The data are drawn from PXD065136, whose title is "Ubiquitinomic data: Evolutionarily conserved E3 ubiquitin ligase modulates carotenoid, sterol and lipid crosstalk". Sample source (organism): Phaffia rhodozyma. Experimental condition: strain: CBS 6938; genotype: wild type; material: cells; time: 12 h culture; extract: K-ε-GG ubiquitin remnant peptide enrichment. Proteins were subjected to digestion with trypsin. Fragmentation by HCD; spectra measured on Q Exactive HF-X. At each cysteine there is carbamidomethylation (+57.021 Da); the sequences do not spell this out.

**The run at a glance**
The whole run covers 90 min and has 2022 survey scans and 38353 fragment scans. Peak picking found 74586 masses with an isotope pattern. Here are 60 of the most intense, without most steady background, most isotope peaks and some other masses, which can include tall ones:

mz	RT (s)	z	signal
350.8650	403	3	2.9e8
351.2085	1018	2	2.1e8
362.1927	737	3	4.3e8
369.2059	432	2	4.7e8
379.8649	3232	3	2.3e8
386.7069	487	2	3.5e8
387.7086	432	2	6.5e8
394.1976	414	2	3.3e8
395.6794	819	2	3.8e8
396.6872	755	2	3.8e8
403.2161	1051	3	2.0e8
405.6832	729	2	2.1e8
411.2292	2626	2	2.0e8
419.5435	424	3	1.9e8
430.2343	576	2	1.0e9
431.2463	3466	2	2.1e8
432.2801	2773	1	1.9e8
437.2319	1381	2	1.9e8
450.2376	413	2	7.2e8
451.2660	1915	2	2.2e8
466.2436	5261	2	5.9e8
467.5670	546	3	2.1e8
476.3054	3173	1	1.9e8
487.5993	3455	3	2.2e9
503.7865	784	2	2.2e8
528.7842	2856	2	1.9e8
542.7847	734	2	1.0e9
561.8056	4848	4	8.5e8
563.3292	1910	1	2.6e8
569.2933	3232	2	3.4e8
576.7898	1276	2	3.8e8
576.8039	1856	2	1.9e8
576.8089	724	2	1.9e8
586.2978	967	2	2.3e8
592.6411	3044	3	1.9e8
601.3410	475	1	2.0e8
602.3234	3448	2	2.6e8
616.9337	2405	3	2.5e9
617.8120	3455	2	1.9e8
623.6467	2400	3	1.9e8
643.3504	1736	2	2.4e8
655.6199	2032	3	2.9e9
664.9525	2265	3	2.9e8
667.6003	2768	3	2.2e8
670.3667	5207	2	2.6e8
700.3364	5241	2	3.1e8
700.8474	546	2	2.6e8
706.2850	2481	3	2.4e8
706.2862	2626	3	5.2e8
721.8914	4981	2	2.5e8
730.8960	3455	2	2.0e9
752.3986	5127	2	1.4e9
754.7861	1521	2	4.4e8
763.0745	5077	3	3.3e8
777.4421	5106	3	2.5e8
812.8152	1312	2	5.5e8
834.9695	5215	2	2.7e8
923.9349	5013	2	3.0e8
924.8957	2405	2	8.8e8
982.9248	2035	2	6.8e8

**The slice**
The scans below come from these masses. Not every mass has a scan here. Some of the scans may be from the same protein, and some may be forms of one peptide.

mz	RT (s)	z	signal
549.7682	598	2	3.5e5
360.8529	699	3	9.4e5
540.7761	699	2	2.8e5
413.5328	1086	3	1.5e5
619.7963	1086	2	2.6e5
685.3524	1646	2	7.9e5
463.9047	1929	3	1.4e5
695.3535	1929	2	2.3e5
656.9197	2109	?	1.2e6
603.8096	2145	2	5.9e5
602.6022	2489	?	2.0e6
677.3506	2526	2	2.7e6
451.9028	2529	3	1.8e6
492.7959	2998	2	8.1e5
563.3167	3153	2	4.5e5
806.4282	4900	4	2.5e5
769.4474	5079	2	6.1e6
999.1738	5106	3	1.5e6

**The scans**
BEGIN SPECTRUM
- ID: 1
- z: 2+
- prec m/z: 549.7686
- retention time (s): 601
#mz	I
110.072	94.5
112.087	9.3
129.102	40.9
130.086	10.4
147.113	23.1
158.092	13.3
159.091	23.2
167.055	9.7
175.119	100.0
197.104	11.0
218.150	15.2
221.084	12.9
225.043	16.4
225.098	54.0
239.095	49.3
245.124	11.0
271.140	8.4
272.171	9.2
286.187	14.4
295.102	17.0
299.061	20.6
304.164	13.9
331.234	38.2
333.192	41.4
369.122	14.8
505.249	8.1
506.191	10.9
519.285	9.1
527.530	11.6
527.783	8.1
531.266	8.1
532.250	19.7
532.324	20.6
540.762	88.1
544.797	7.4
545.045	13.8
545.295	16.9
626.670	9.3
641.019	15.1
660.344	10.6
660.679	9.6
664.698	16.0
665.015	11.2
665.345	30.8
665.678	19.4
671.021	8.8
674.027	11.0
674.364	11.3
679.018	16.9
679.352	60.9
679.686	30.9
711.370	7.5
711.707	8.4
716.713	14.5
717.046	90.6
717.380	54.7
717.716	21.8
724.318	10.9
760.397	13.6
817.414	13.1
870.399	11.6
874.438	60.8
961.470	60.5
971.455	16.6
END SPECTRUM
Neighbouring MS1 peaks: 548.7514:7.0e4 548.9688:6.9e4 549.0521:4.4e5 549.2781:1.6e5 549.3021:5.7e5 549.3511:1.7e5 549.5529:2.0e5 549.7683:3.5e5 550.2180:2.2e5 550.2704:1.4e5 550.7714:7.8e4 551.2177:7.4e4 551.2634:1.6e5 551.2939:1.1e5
Labelled peaks:
- 175.119: y(1)
- 519.285: y(5)
- 760.397: y(8)
- 817.414: y(9)
- 874.438: y(10)
- 961.470: y(11)
- 225.098: b(2)
- 158.092: y(1)-17
- 245.124: y(2)-17
- 197.104: a(2)
- 540.762: p-18^2+
- 110.072: H immonium
- 112.087: R-17 immonium
Candidate peptides: {"HSGGPGSLGSSR": "99%"}
Source protein: Vesicle trafficking protein Sec1 (A0A0F7SGT3, Phaffia rhodozyma)

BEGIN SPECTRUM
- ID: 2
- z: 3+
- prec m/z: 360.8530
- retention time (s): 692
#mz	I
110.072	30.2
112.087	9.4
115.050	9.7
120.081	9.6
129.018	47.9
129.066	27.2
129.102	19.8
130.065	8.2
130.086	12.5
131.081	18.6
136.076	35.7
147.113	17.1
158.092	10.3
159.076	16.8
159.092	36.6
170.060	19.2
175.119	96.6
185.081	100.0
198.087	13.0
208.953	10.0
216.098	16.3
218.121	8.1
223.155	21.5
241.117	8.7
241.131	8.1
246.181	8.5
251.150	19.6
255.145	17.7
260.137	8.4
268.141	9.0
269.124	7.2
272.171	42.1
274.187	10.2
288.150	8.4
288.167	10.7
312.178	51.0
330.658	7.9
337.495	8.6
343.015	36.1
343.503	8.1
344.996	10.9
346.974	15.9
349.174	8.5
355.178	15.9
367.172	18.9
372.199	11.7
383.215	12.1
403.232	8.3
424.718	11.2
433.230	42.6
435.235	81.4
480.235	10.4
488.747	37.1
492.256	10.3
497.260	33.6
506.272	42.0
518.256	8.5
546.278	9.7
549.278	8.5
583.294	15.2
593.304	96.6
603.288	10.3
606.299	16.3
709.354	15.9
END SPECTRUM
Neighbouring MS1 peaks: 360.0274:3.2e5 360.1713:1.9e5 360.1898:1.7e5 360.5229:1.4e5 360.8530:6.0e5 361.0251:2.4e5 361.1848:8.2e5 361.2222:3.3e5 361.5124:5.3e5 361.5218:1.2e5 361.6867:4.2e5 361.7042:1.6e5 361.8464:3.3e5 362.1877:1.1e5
Labelled peaks:
- 175.119: y(1)
- 312.178: y(2)
- 709.354: y(5)
- 355.178: y(5)^2+
- 433.230: y(6)^2+
- 497.260: y(7)^2+
- 216.098: b(2)
- 372.199: b(3)
- 583.294: b(5)
- 158.092: y(1)-17
- 241.117: y(3)-17^2+
- 424.718: y(6)-17^2+
- 488.747: y(7)-17^2+
- 198.087: b(2)-18
- 110.072: H immonium
- 112.087: R-17 immonium
- 159.092: W immonium
Candidate peptides: {"SQRPNWHR": "99%"}
Source protein: Vesicle trafficking protein Sec1 (A0A0F7SGT3, Phaffia rhodozyma)

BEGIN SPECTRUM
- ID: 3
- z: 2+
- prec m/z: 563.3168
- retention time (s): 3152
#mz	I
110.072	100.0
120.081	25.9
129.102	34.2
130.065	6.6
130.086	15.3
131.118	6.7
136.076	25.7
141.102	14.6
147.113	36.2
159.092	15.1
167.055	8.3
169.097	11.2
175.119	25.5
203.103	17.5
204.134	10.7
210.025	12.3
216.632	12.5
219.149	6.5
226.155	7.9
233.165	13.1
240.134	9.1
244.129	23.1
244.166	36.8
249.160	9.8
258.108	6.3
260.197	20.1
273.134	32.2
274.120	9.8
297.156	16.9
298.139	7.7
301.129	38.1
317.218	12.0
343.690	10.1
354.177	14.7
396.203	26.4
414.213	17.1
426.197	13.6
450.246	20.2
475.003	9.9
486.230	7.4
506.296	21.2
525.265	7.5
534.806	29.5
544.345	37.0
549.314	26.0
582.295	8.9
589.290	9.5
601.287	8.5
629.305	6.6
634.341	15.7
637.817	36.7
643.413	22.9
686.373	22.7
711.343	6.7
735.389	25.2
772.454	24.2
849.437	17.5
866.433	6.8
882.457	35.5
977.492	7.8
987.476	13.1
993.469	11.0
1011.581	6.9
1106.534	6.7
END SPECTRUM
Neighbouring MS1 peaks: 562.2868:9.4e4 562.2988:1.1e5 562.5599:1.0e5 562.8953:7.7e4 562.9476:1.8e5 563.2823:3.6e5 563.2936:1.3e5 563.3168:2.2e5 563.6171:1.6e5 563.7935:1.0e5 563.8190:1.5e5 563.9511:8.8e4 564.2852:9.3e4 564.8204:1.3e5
Labelled peaks:
- 147.113: y(1)
- 260.197: y(2)
- 244.166: y(4)^2+
- 544.345: y(5)
- 643.413: y(6)
- 772.454: y(7)
- 354.177: b(2)
- 866.433: b(7)
- 129.102: y(1)-18
- 130.086: y(1)-17
Candidate peptides: {"[-17.0265]-QK[+114.0429]EVGNILK": "99%"}
Source protein: Protein required for fusion of vesicles in vesicular transport, alpha-SNAP (A0A0F7SHM4, Phaffia rhodozyma)

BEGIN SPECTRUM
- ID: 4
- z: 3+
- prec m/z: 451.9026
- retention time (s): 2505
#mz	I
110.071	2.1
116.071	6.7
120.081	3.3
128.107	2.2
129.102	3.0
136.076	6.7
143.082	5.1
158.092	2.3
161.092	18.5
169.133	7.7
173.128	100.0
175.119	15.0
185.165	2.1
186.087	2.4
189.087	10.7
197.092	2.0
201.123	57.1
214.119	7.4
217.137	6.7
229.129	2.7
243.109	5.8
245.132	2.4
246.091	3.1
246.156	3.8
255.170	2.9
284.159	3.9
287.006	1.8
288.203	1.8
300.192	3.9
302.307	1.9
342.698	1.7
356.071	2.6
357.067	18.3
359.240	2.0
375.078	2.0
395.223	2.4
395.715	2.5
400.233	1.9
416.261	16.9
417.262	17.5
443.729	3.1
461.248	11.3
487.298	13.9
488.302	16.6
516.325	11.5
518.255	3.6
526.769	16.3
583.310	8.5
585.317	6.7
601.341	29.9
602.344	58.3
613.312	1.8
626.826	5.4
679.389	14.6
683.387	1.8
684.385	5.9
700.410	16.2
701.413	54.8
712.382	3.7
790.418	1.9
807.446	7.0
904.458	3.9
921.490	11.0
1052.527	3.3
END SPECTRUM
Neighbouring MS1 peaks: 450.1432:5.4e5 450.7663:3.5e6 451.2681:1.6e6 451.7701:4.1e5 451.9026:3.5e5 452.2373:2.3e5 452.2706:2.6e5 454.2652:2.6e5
Labelled peaks:
- 175.119: y(1)
- 516.325: y(4)
- 679.389: y(5)
- 807.446: y(6)
- 921.490: y(7)
- 461.248: y(7)^2+
- 1052.527: y(8)
- 526.769: y(8)^2+
- 583.310: y(9)^2+
- 626.826: y(10)^2+
- 189.087: b(2)
- 158.092: y(1)-17
- 400.233: y(3)-17
- 790.418: y(6)-17
- 395.715: y(6)-17^2+
- 904.458: y(7)-17
- 518.255: y(8)-17^2+
- 284.159: b(3)-18
- 161.092: a(2)
- 136.076: Y immonium
Candidate peptides: {"TSLMNQYVNKR": "99%"}
Source protein: Rab small monomeric gtpase (A0A0F7SMU8, Phaffia rhodozyma)
Probably mixed in: SLVNAGLAR, charge 2, m/z 450.77; its peaks: b(2) 201.123, y(2) 246.156, b(3) 300.192, y(3) 359.240, y(4) 416.261, y(5) 487.298, y(6) 601.341, y(7) 700.410

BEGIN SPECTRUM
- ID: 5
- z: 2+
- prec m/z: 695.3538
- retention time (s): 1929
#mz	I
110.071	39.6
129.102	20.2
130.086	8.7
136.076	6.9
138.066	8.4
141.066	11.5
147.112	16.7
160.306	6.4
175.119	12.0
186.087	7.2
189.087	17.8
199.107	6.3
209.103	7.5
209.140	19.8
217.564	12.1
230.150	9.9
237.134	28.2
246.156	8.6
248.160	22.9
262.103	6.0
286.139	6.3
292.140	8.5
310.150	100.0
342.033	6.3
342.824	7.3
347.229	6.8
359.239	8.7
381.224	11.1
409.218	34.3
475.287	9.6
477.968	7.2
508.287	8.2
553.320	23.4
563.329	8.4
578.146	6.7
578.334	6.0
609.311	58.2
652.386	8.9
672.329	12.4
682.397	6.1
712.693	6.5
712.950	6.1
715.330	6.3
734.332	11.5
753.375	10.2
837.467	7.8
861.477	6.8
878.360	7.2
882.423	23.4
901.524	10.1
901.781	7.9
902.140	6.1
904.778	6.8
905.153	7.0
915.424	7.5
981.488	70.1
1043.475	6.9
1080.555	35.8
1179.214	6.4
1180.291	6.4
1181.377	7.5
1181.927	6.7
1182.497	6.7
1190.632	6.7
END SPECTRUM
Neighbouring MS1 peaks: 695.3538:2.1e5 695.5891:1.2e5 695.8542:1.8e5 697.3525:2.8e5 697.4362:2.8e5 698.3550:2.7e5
Labelled peaks:
- 147.112: y(1)
- 248.160: y(2)
- 347.229: y(3)
- 475.287: y(4)
- 753.375: y(6)
- 882.423: y(7)
- 981.488: y(8)
- 1080.555: y(9)
- 609.311: y(10)^2+
- 310.150: b(3)
- 409.218: b(4)
- 508.287: b(5)
- 915.424: b(8)
- 1043.475: b(9)
- 129.102: y(1)-18
- 130.086: y(1)-17
- 230.150: y(2)-18
- 292.140: b(3)-18
- 381.224: a(4)
- 209.103: int(AH)
- 209.140: int(HV-28)
- 237.134: int(HV)
- 110.071: H immonium
- 136.076: Y immonium
Candidate peptides: {"TAHVVEYDQVTK": "99%"}
Source protein: Protein required for fusion of vesicles in vesicular transport, alpha-SNAP (A0A0F7SHM4, Phaffia rhodozyma)

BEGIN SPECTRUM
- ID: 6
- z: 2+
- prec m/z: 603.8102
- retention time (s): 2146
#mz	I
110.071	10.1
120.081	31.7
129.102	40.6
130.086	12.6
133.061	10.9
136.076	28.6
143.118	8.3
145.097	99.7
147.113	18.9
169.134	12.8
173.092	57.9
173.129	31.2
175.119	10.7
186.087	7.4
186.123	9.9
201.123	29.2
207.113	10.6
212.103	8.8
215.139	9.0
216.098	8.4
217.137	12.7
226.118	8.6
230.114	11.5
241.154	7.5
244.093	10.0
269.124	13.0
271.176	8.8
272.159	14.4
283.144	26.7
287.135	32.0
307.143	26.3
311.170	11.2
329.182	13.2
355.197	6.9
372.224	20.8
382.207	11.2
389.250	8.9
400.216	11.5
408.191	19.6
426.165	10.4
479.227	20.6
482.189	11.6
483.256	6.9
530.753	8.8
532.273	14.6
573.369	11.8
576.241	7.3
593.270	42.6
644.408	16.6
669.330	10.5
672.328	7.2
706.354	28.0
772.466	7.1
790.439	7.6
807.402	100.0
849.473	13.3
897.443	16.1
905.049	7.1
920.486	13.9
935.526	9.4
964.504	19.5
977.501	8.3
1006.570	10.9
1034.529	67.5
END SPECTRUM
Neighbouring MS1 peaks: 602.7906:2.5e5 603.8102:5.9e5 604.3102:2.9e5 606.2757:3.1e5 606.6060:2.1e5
Labelled peaks:
- 147.113: y(1)
- 307.143: y(2)
- 408.191: y(3)
- 479.227: y(4)
- 593.270: y(5)
- 706.354: y(6)
- 807.402: y(7)
- 920.486: y(8)
- 977.501: y(9)
- 1034.529: y(10)
- 173.092: b(2)
- 230.114: b(3)
- 287.135: b(4)
- 400.216: b(5)
- 129.102: y(1)-18
- 130.086: y(1)-17
- 576.241: y(5)-17
- 212.103: b(3)-18
- 269.124: b(4)-18
- 382.207: b(5)-18
- 483.256: b(6)-18
- 145.097: a(2)
- 372.224: a(5)
- 186.087: int(NA)
- 215.139: int(IT)
- 272.159: int(GIT)
- 311.170: int(TIN-18)
- 329.182: int(TIN)
Candidate peptides: {"TAGGITINATCK": "99%"}
Source protein: Developmentally regulated gtp-binding protein (A0A0F7SW38, Phaffia rhodozyma)

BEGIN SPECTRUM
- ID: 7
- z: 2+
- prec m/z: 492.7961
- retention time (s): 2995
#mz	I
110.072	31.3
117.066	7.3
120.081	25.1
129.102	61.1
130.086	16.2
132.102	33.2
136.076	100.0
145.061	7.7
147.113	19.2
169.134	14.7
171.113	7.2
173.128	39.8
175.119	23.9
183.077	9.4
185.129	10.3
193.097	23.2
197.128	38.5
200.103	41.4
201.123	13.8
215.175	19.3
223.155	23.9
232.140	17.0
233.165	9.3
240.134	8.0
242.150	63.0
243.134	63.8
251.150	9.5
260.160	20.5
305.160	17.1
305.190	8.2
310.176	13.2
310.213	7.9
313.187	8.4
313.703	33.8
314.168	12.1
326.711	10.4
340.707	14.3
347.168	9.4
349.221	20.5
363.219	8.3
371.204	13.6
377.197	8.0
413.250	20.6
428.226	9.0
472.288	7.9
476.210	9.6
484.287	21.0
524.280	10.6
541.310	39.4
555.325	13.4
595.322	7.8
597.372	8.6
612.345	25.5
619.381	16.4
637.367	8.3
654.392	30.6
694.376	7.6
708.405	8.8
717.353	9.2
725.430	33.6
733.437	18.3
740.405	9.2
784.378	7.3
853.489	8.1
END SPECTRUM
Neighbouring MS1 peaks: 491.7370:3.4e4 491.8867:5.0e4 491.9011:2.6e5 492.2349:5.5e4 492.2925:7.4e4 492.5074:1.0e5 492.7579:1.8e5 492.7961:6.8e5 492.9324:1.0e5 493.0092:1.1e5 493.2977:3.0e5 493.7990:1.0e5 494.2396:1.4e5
Labelled peaks:
- 132.102: y(1)
- 260.160: y(2)
- 171.113: b(2)
- 413.250: b(3)
- 541.310: b(4)
- 654.392: b(5)
- 725.430: b(6)
- 363.219: b(6)^2+
- 853.489: b(7)
- 242.150: y(2)-18
- 243.134: y(2)-17
- 313.187: y(3)-18
- 314.168: y(3)-17
- 524.280: b(4)-17
- 637.367: b(5)-17
- 708.405: b(6)-17
- 484.287: p-17^2+
- 428.226: int(GK[+114.0429]Q)
- 555.325: int(K[+114.0429]QIA)
Candidate peptides: {"LGK[+114.0429]QIAQL": "99%"}
Source protein: Coatomer subunit zeta (A0A0F7SVV9, Phaffia rhodozyma)

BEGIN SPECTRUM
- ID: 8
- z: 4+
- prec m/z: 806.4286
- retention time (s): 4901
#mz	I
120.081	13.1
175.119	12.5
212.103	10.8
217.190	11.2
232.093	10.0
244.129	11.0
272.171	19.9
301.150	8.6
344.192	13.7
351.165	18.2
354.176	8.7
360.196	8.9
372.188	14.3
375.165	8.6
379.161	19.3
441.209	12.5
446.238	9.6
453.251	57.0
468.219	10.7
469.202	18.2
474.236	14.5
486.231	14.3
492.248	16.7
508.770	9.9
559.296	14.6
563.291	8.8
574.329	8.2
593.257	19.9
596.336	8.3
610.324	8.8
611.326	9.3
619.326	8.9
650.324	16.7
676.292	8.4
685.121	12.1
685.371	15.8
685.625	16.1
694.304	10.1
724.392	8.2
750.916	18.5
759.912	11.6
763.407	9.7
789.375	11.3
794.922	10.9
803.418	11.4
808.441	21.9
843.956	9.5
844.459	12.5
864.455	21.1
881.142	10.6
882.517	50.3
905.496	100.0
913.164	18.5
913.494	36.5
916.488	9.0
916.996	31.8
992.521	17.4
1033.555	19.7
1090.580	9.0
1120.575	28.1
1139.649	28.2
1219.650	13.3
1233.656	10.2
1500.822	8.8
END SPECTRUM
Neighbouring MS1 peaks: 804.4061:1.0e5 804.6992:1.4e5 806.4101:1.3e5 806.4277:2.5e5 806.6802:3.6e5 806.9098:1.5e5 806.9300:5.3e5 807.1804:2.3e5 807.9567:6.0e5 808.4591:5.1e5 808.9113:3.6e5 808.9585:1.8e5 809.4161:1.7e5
Labelled peaks:
- 175.119: y(1)
- 360.196: y(3)
- 574.329: y(5)
- 808.441: y(7)
- 905.496: y(8)
- 453.251: y(8)^2+
- 1033.555: y(9)
- 1219.650: y(11)
- 610.324: y(11)^2+
- 1500.822: y(14)
- 750.916: y(14)^2+
- 916.488: y(17)^2+
- 611.326: y(17)^3+
- 913.164: y(25)^3+
- 244.129: b(3)
- 301.150: b(4)
- 372.188: b(5)
- 486.231: b(6)
- 508.770: y(9)-17^2+
- 354.176: b(5)-18
- 468.219: b(6)-18
- 469.202: b(6)-17
- 619.326: b(13)-17^2+
- 344.192: a(5)
- 212.103: int(NP)
- 559.296: int(PPNIH)
- 596.336: int(PLASVQ)
- 120.081: F immonium
- 913.494: y(25)^3+ 13C
Candidate peptides: {"SGVGANPPNIHPLHPSFPLASVQPPHTLGQR": "90%"}
Source protein: Vesicle trafficking protein Sec1 (A0A0F7SGT3, Phaffia rhodozyma)

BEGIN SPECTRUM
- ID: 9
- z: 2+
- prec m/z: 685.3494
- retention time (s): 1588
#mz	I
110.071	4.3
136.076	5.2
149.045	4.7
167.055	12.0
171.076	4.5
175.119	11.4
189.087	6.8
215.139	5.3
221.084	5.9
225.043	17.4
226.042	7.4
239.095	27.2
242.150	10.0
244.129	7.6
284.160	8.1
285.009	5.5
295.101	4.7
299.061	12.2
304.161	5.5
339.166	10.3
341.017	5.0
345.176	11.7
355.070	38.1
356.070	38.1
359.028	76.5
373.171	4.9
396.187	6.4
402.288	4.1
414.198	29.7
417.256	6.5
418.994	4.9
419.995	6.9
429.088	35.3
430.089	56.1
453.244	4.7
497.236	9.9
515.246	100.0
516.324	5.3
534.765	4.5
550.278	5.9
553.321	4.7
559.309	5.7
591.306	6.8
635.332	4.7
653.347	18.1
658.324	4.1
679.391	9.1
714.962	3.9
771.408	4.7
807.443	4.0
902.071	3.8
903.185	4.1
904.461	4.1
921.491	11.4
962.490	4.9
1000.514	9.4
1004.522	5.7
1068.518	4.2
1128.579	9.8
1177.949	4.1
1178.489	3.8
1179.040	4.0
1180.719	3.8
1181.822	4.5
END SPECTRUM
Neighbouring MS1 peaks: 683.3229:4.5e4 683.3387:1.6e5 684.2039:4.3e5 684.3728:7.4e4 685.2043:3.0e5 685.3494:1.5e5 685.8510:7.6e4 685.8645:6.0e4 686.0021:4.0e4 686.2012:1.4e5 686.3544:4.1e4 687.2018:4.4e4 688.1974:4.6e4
Compared with scan 4, the neutral mass is about 16.00 Da heavier. The peaks in common include scan 4's b(2), y(1), y(4), y(5), y(6) and y(7). Moved by the same mass, divided by the ion's charge: scan 4's y(8) to 1068.518, y(8)^2+ to 534.765, y(9)^2+ to 591.306.
Labelled peaks:
- 175.119: y(1)
- 417.256: y(3)
- 516.324: y(4)
- 679.391: y(5)
- 807.443: y(6)
- 921.491: y(7)
- 1068.518: y(8)
- 534.765: y(8)^2+
- 591.306: y(9)^2+
- 189.087: b(2)
- 904.461: y(7)-17
- 1004.522: y(8)-64
- 559.309: y(9)-64^2+
- 171.076: b(2)-18
- 284.160: b(3)-18
- 653.347: p-64^2+
- 136.076: Y immonium
Candidate peptides: {"TSLM[+15.9949]NQYVNKR": "90%"}
Source protein: Rab small monomeric gtpase (A0A0F7SMU8, Phaffia rhodozyma)

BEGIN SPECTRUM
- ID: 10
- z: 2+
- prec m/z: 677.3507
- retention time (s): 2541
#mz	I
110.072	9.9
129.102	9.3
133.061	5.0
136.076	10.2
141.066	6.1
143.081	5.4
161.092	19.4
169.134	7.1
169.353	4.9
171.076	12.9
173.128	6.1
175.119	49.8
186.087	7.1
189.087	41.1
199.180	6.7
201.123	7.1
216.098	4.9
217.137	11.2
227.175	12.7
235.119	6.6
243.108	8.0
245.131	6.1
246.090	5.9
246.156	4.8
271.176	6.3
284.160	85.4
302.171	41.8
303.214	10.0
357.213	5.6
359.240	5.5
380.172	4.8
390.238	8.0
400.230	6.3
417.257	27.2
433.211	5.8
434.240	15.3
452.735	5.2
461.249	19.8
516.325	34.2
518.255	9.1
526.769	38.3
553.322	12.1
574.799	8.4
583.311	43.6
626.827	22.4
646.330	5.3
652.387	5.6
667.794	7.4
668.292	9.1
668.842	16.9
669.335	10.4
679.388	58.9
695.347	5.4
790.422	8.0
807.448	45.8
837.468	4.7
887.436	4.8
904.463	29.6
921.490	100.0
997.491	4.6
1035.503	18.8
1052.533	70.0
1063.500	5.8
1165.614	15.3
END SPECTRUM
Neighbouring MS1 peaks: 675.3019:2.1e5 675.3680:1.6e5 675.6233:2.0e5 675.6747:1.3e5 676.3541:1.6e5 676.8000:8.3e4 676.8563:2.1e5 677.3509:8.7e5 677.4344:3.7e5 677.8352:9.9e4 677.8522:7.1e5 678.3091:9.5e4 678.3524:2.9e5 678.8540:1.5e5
Same neutral mass as scan 4, in a different charge state. The peaks in common include that scan's y(5), y(6), y(7), y(7)^2+, y(8), y(8)^2+, y(9)^2+ and y(10)^2+.
Labelled peaks:
- 175.119: y(1)
- 303.214: y(2)
- 417.257: y(3)
- 516.325: y(4)
- 679.388: y(5)
- 807.448: y(6)
- 921.490: y(7)
- 461.249: y(7)^2+
- 1052.533: y(8)
- 526.769: y(8)^2+
- 1165.614: y(9)
- 583.311: y(9)^2+
- 626.827: y(10)^2+
- 189.087: b(2)
- 302.171: b(3)
- 433.211: b(4)
- 400.230: y(3)-17
- 790.422: y(6)-17
- 904.463: y(7)-17
- 452.735: y(7)-17^2+
- 1035.503: y(8)-17
- 518.255: y(8)-17^2+
- 574.799: y(9)-17^2+
- 171.076: b(2)-18
- 284.160: b(3)-18
- 161.092: a(2)
- 668.842: p-17^2+
- 173.128: int(SL-28)
- 201.123: int(SL)
- 217.137: int(LM-28)
- 243.108: int(NQ)
- 245.131: int(LM)
- 246.090: int(MN)
- 136.076: Y immonium
Candidate peptides: {"TSLMNQYVNKR": "99%"}
Source protein: Rab small monomeric gtpase (A0A0F7SMU8, Phaffia rhodozyma)

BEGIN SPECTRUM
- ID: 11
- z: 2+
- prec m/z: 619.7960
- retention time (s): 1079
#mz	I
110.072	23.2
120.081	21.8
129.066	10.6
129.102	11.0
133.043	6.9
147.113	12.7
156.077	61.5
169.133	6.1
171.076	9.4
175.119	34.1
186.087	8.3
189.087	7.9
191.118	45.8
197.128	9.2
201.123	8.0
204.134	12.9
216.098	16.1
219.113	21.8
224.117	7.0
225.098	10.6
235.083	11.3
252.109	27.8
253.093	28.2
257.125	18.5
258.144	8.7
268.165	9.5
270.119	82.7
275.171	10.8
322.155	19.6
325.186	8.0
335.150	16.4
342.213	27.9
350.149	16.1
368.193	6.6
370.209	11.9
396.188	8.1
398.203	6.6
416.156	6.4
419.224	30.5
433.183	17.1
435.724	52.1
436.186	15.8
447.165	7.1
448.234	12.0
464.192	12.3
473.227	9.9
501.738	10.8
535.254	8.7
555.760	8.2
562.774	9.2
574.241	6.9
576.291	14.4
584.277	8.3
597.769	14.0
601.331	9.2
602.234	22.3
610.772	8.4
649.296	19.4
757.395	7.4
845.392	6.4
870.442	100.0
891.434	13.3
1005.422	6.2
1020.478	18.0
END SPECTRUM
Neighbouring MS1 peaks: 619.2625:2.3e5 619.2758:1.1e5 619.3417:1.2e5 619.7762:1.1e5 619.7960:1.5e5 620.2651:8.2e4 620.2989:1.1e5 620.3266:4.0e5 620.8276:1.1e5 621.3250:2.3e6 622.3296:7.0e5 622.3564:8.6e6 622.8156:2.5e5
Labelled peaks:
- 147.113: y(1)
- 436.186: y(3)
- 535.254: y(4)
- 649.296: y(5)
- 891.434: y(6)
- 1020.478: y(7)
- 584.277: y(8)^2+
- 219.113: b(2)
- 129.102: y(1)-18
- 258.144: y(2)-18
- 501.738: y(7)-18^2+
- 191.118: a(2)
- 120.081: F immonium
- 133.043: C(cam) immonium
Candidate peptides: {"AFEK[+114.0429]NVCEK": "99%"}
Source protein: Coatomer subunit zeta (A0A0F7SVV9, Phaffia rhodozyma)

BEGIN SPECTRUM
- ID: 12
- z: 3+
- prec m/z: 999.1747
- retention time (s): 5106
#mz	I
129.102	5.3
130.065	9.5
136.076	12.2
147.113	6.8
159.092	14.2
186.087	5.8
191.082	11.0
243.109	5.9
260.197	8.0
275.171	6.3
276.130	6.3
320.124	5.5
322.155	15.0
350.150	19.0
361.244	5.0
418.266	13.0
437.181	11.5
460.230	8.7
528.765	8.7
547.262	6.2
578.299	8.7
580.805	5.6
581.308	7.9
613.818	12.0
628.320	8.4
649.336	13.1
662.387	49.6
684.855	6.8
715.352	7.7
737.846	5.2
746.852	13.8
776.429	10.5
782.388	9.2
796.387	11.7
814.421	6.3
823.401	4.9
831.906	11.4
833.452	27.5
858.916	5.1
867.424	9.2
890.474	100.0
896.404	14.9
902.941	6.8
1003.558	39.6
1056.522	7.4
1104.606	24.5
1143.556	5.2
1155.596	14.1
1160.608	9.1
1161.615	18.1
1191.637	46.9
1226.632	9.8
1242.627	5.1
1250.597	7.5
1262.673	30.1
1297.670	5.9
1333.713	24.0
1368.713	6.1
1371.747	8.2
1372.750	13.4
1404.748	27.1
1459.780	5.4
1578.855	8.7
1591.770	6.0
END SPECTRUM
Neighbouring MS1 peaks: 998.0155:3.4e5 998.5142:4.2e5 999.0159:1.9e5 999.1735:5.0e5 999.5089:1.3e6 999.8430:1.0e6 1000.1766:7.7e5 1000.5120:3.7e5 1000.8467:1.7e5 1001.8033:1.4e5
Labelled peaks:
- 147.113: y(1)
- 260.197: y(2)
- 361.244: y(3)
- 418.266: y(4)
- 662.387: y(6)
- 776.429: y(7)
- 833.452: y(8)
- 890.474: y(9)
- 1003.558: y(10)
- 1104.606: y(11)
- 1191.637: y(12)
- 1262.673: y(13)
- 1333.713: y(14)
- 1404.748: y(15)
- 350.150: b(2)
- 437.181: b(3)
- 896.404: b(7)
- 1250.597: b(11)
- 746.852: b(14)^2+
- 1591.770: b(15)
- 796.387: b(15)^2+
- 831.906: b(16)^2+
- 867.424: b(17)^2+
- 902.941: b(18)^2+
- 129.102: y(1)-18
- 737.846: b(14)-18^2+
- 858.916: b(17)-17^2+
- 322.155: a(2)
- 186.087: int(GQ)
- 243.109: int(GQG)
- 460.230: int(PPHQ)
- 628.320: int(PPHQPA)
- 136.076: Y immonium
- 159.092: W immonium
Candidate peptides: {"YWSPPHQPASVGQGVAAASTLGGNPFGTLK": "99%"}
Source protein: Coatomer subunit zeta (A0A0F7SVV9, Phaffia rhodozyma)

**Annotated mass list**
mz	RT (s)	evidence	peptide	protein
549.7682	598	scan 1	HSGGPGSLGSSR	Vesicle trafficking protein Sec1 (A0A0F7SGT3)
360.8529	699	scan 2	SQRPNWHR	Vesicle trafficking protein Sec1 (A0A0F7SGT3)
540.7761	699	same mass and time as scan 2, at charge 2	SQRPNWHR	Vesicle trafficking protein Sec1 (A0A0F7SGT3)
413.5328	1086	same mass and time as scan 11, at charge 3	AFEK[+114.0429]NVCEK	Coatomer subunit zeta (A0A0F7SVV9)
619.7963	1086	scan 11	AFEK[+114.0429]NVCEK	Coatomer subunit zeta (A0A0F7SVV9)
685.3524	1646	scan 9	TSLM[+15.9949]NQYVNKR	Rab small monomeric gtpase (A0A0F7SMU8)
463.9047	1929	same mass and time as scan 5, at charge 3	TAHVVEYDQVTK	Protein required for fusion of vesicles in vesicular transport, alpha-SNAP (A0A0F7SHM4)
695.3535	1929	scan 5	TAHVVEYDQVTK	Protein required for fusion of vesicles in vesicular transport, alpha-SNAP (A0A0F7SHM4)
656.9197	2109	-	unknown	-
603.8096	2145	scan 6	TAGGITINATCK	Developmentally regulated gtp-binding protein (A0A0F7SW38)
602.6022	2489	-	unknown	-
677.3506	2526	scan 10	TSLMNQYVNKR	Rab small monomeric gtpase (A0A0F7SMU8)
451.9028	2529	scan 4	TSLMNQYVNKR	Rab small monomeric gtpase (A0A0F7SMU8)
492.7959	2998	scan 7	LGK[+114.0429]QIAQL	Coatomer subunit zeta (A0A0F7SVV9)
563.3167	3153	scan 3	[-17.0265]-QK[+114.0429]EVGNILK	Protein required for fusion of vesicles in vesicular transport, alpha-SNAP (A0A0F7SHM4)
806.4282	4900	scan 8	SGVGANPPNIHPLHPSFPLASVQPPHTLGQR	Vesicle trafficking protein Sec1 (A0A0F7SGT3)
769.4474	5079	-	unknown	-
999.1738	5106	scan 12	YWSPPHQPASVGQGVAAASTLGGNPFGTLK	Coatomer subunit zeta (A0A0F7SVV9)

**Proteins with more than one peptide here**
- Scans 1, 2 and 8: 3 peptides of Vesicle trafficking protein Sec1 (A0A0F7SGT3, Phaffia rhodozyma). These scans cover residues 602-609, 676-706 and 741-752 of its 806 residues.
- Scans 3 and 5: 2 peptides of Protein required for fusion of vesicles in vesicular transport, alpha-SNAP (A0A0F7SHM4, Phaffia rhodozyma). These scans cover residues 120-128 and 255-266 of its 289 residues.
- Scans 7, 11 and 12: 3 peptides of Coatomer subunit zeta (A0A0F7SVV9, Phaffia rhodozyma). These scans cover residues 26-55, 59-67 and 192-199 of its 199 residues.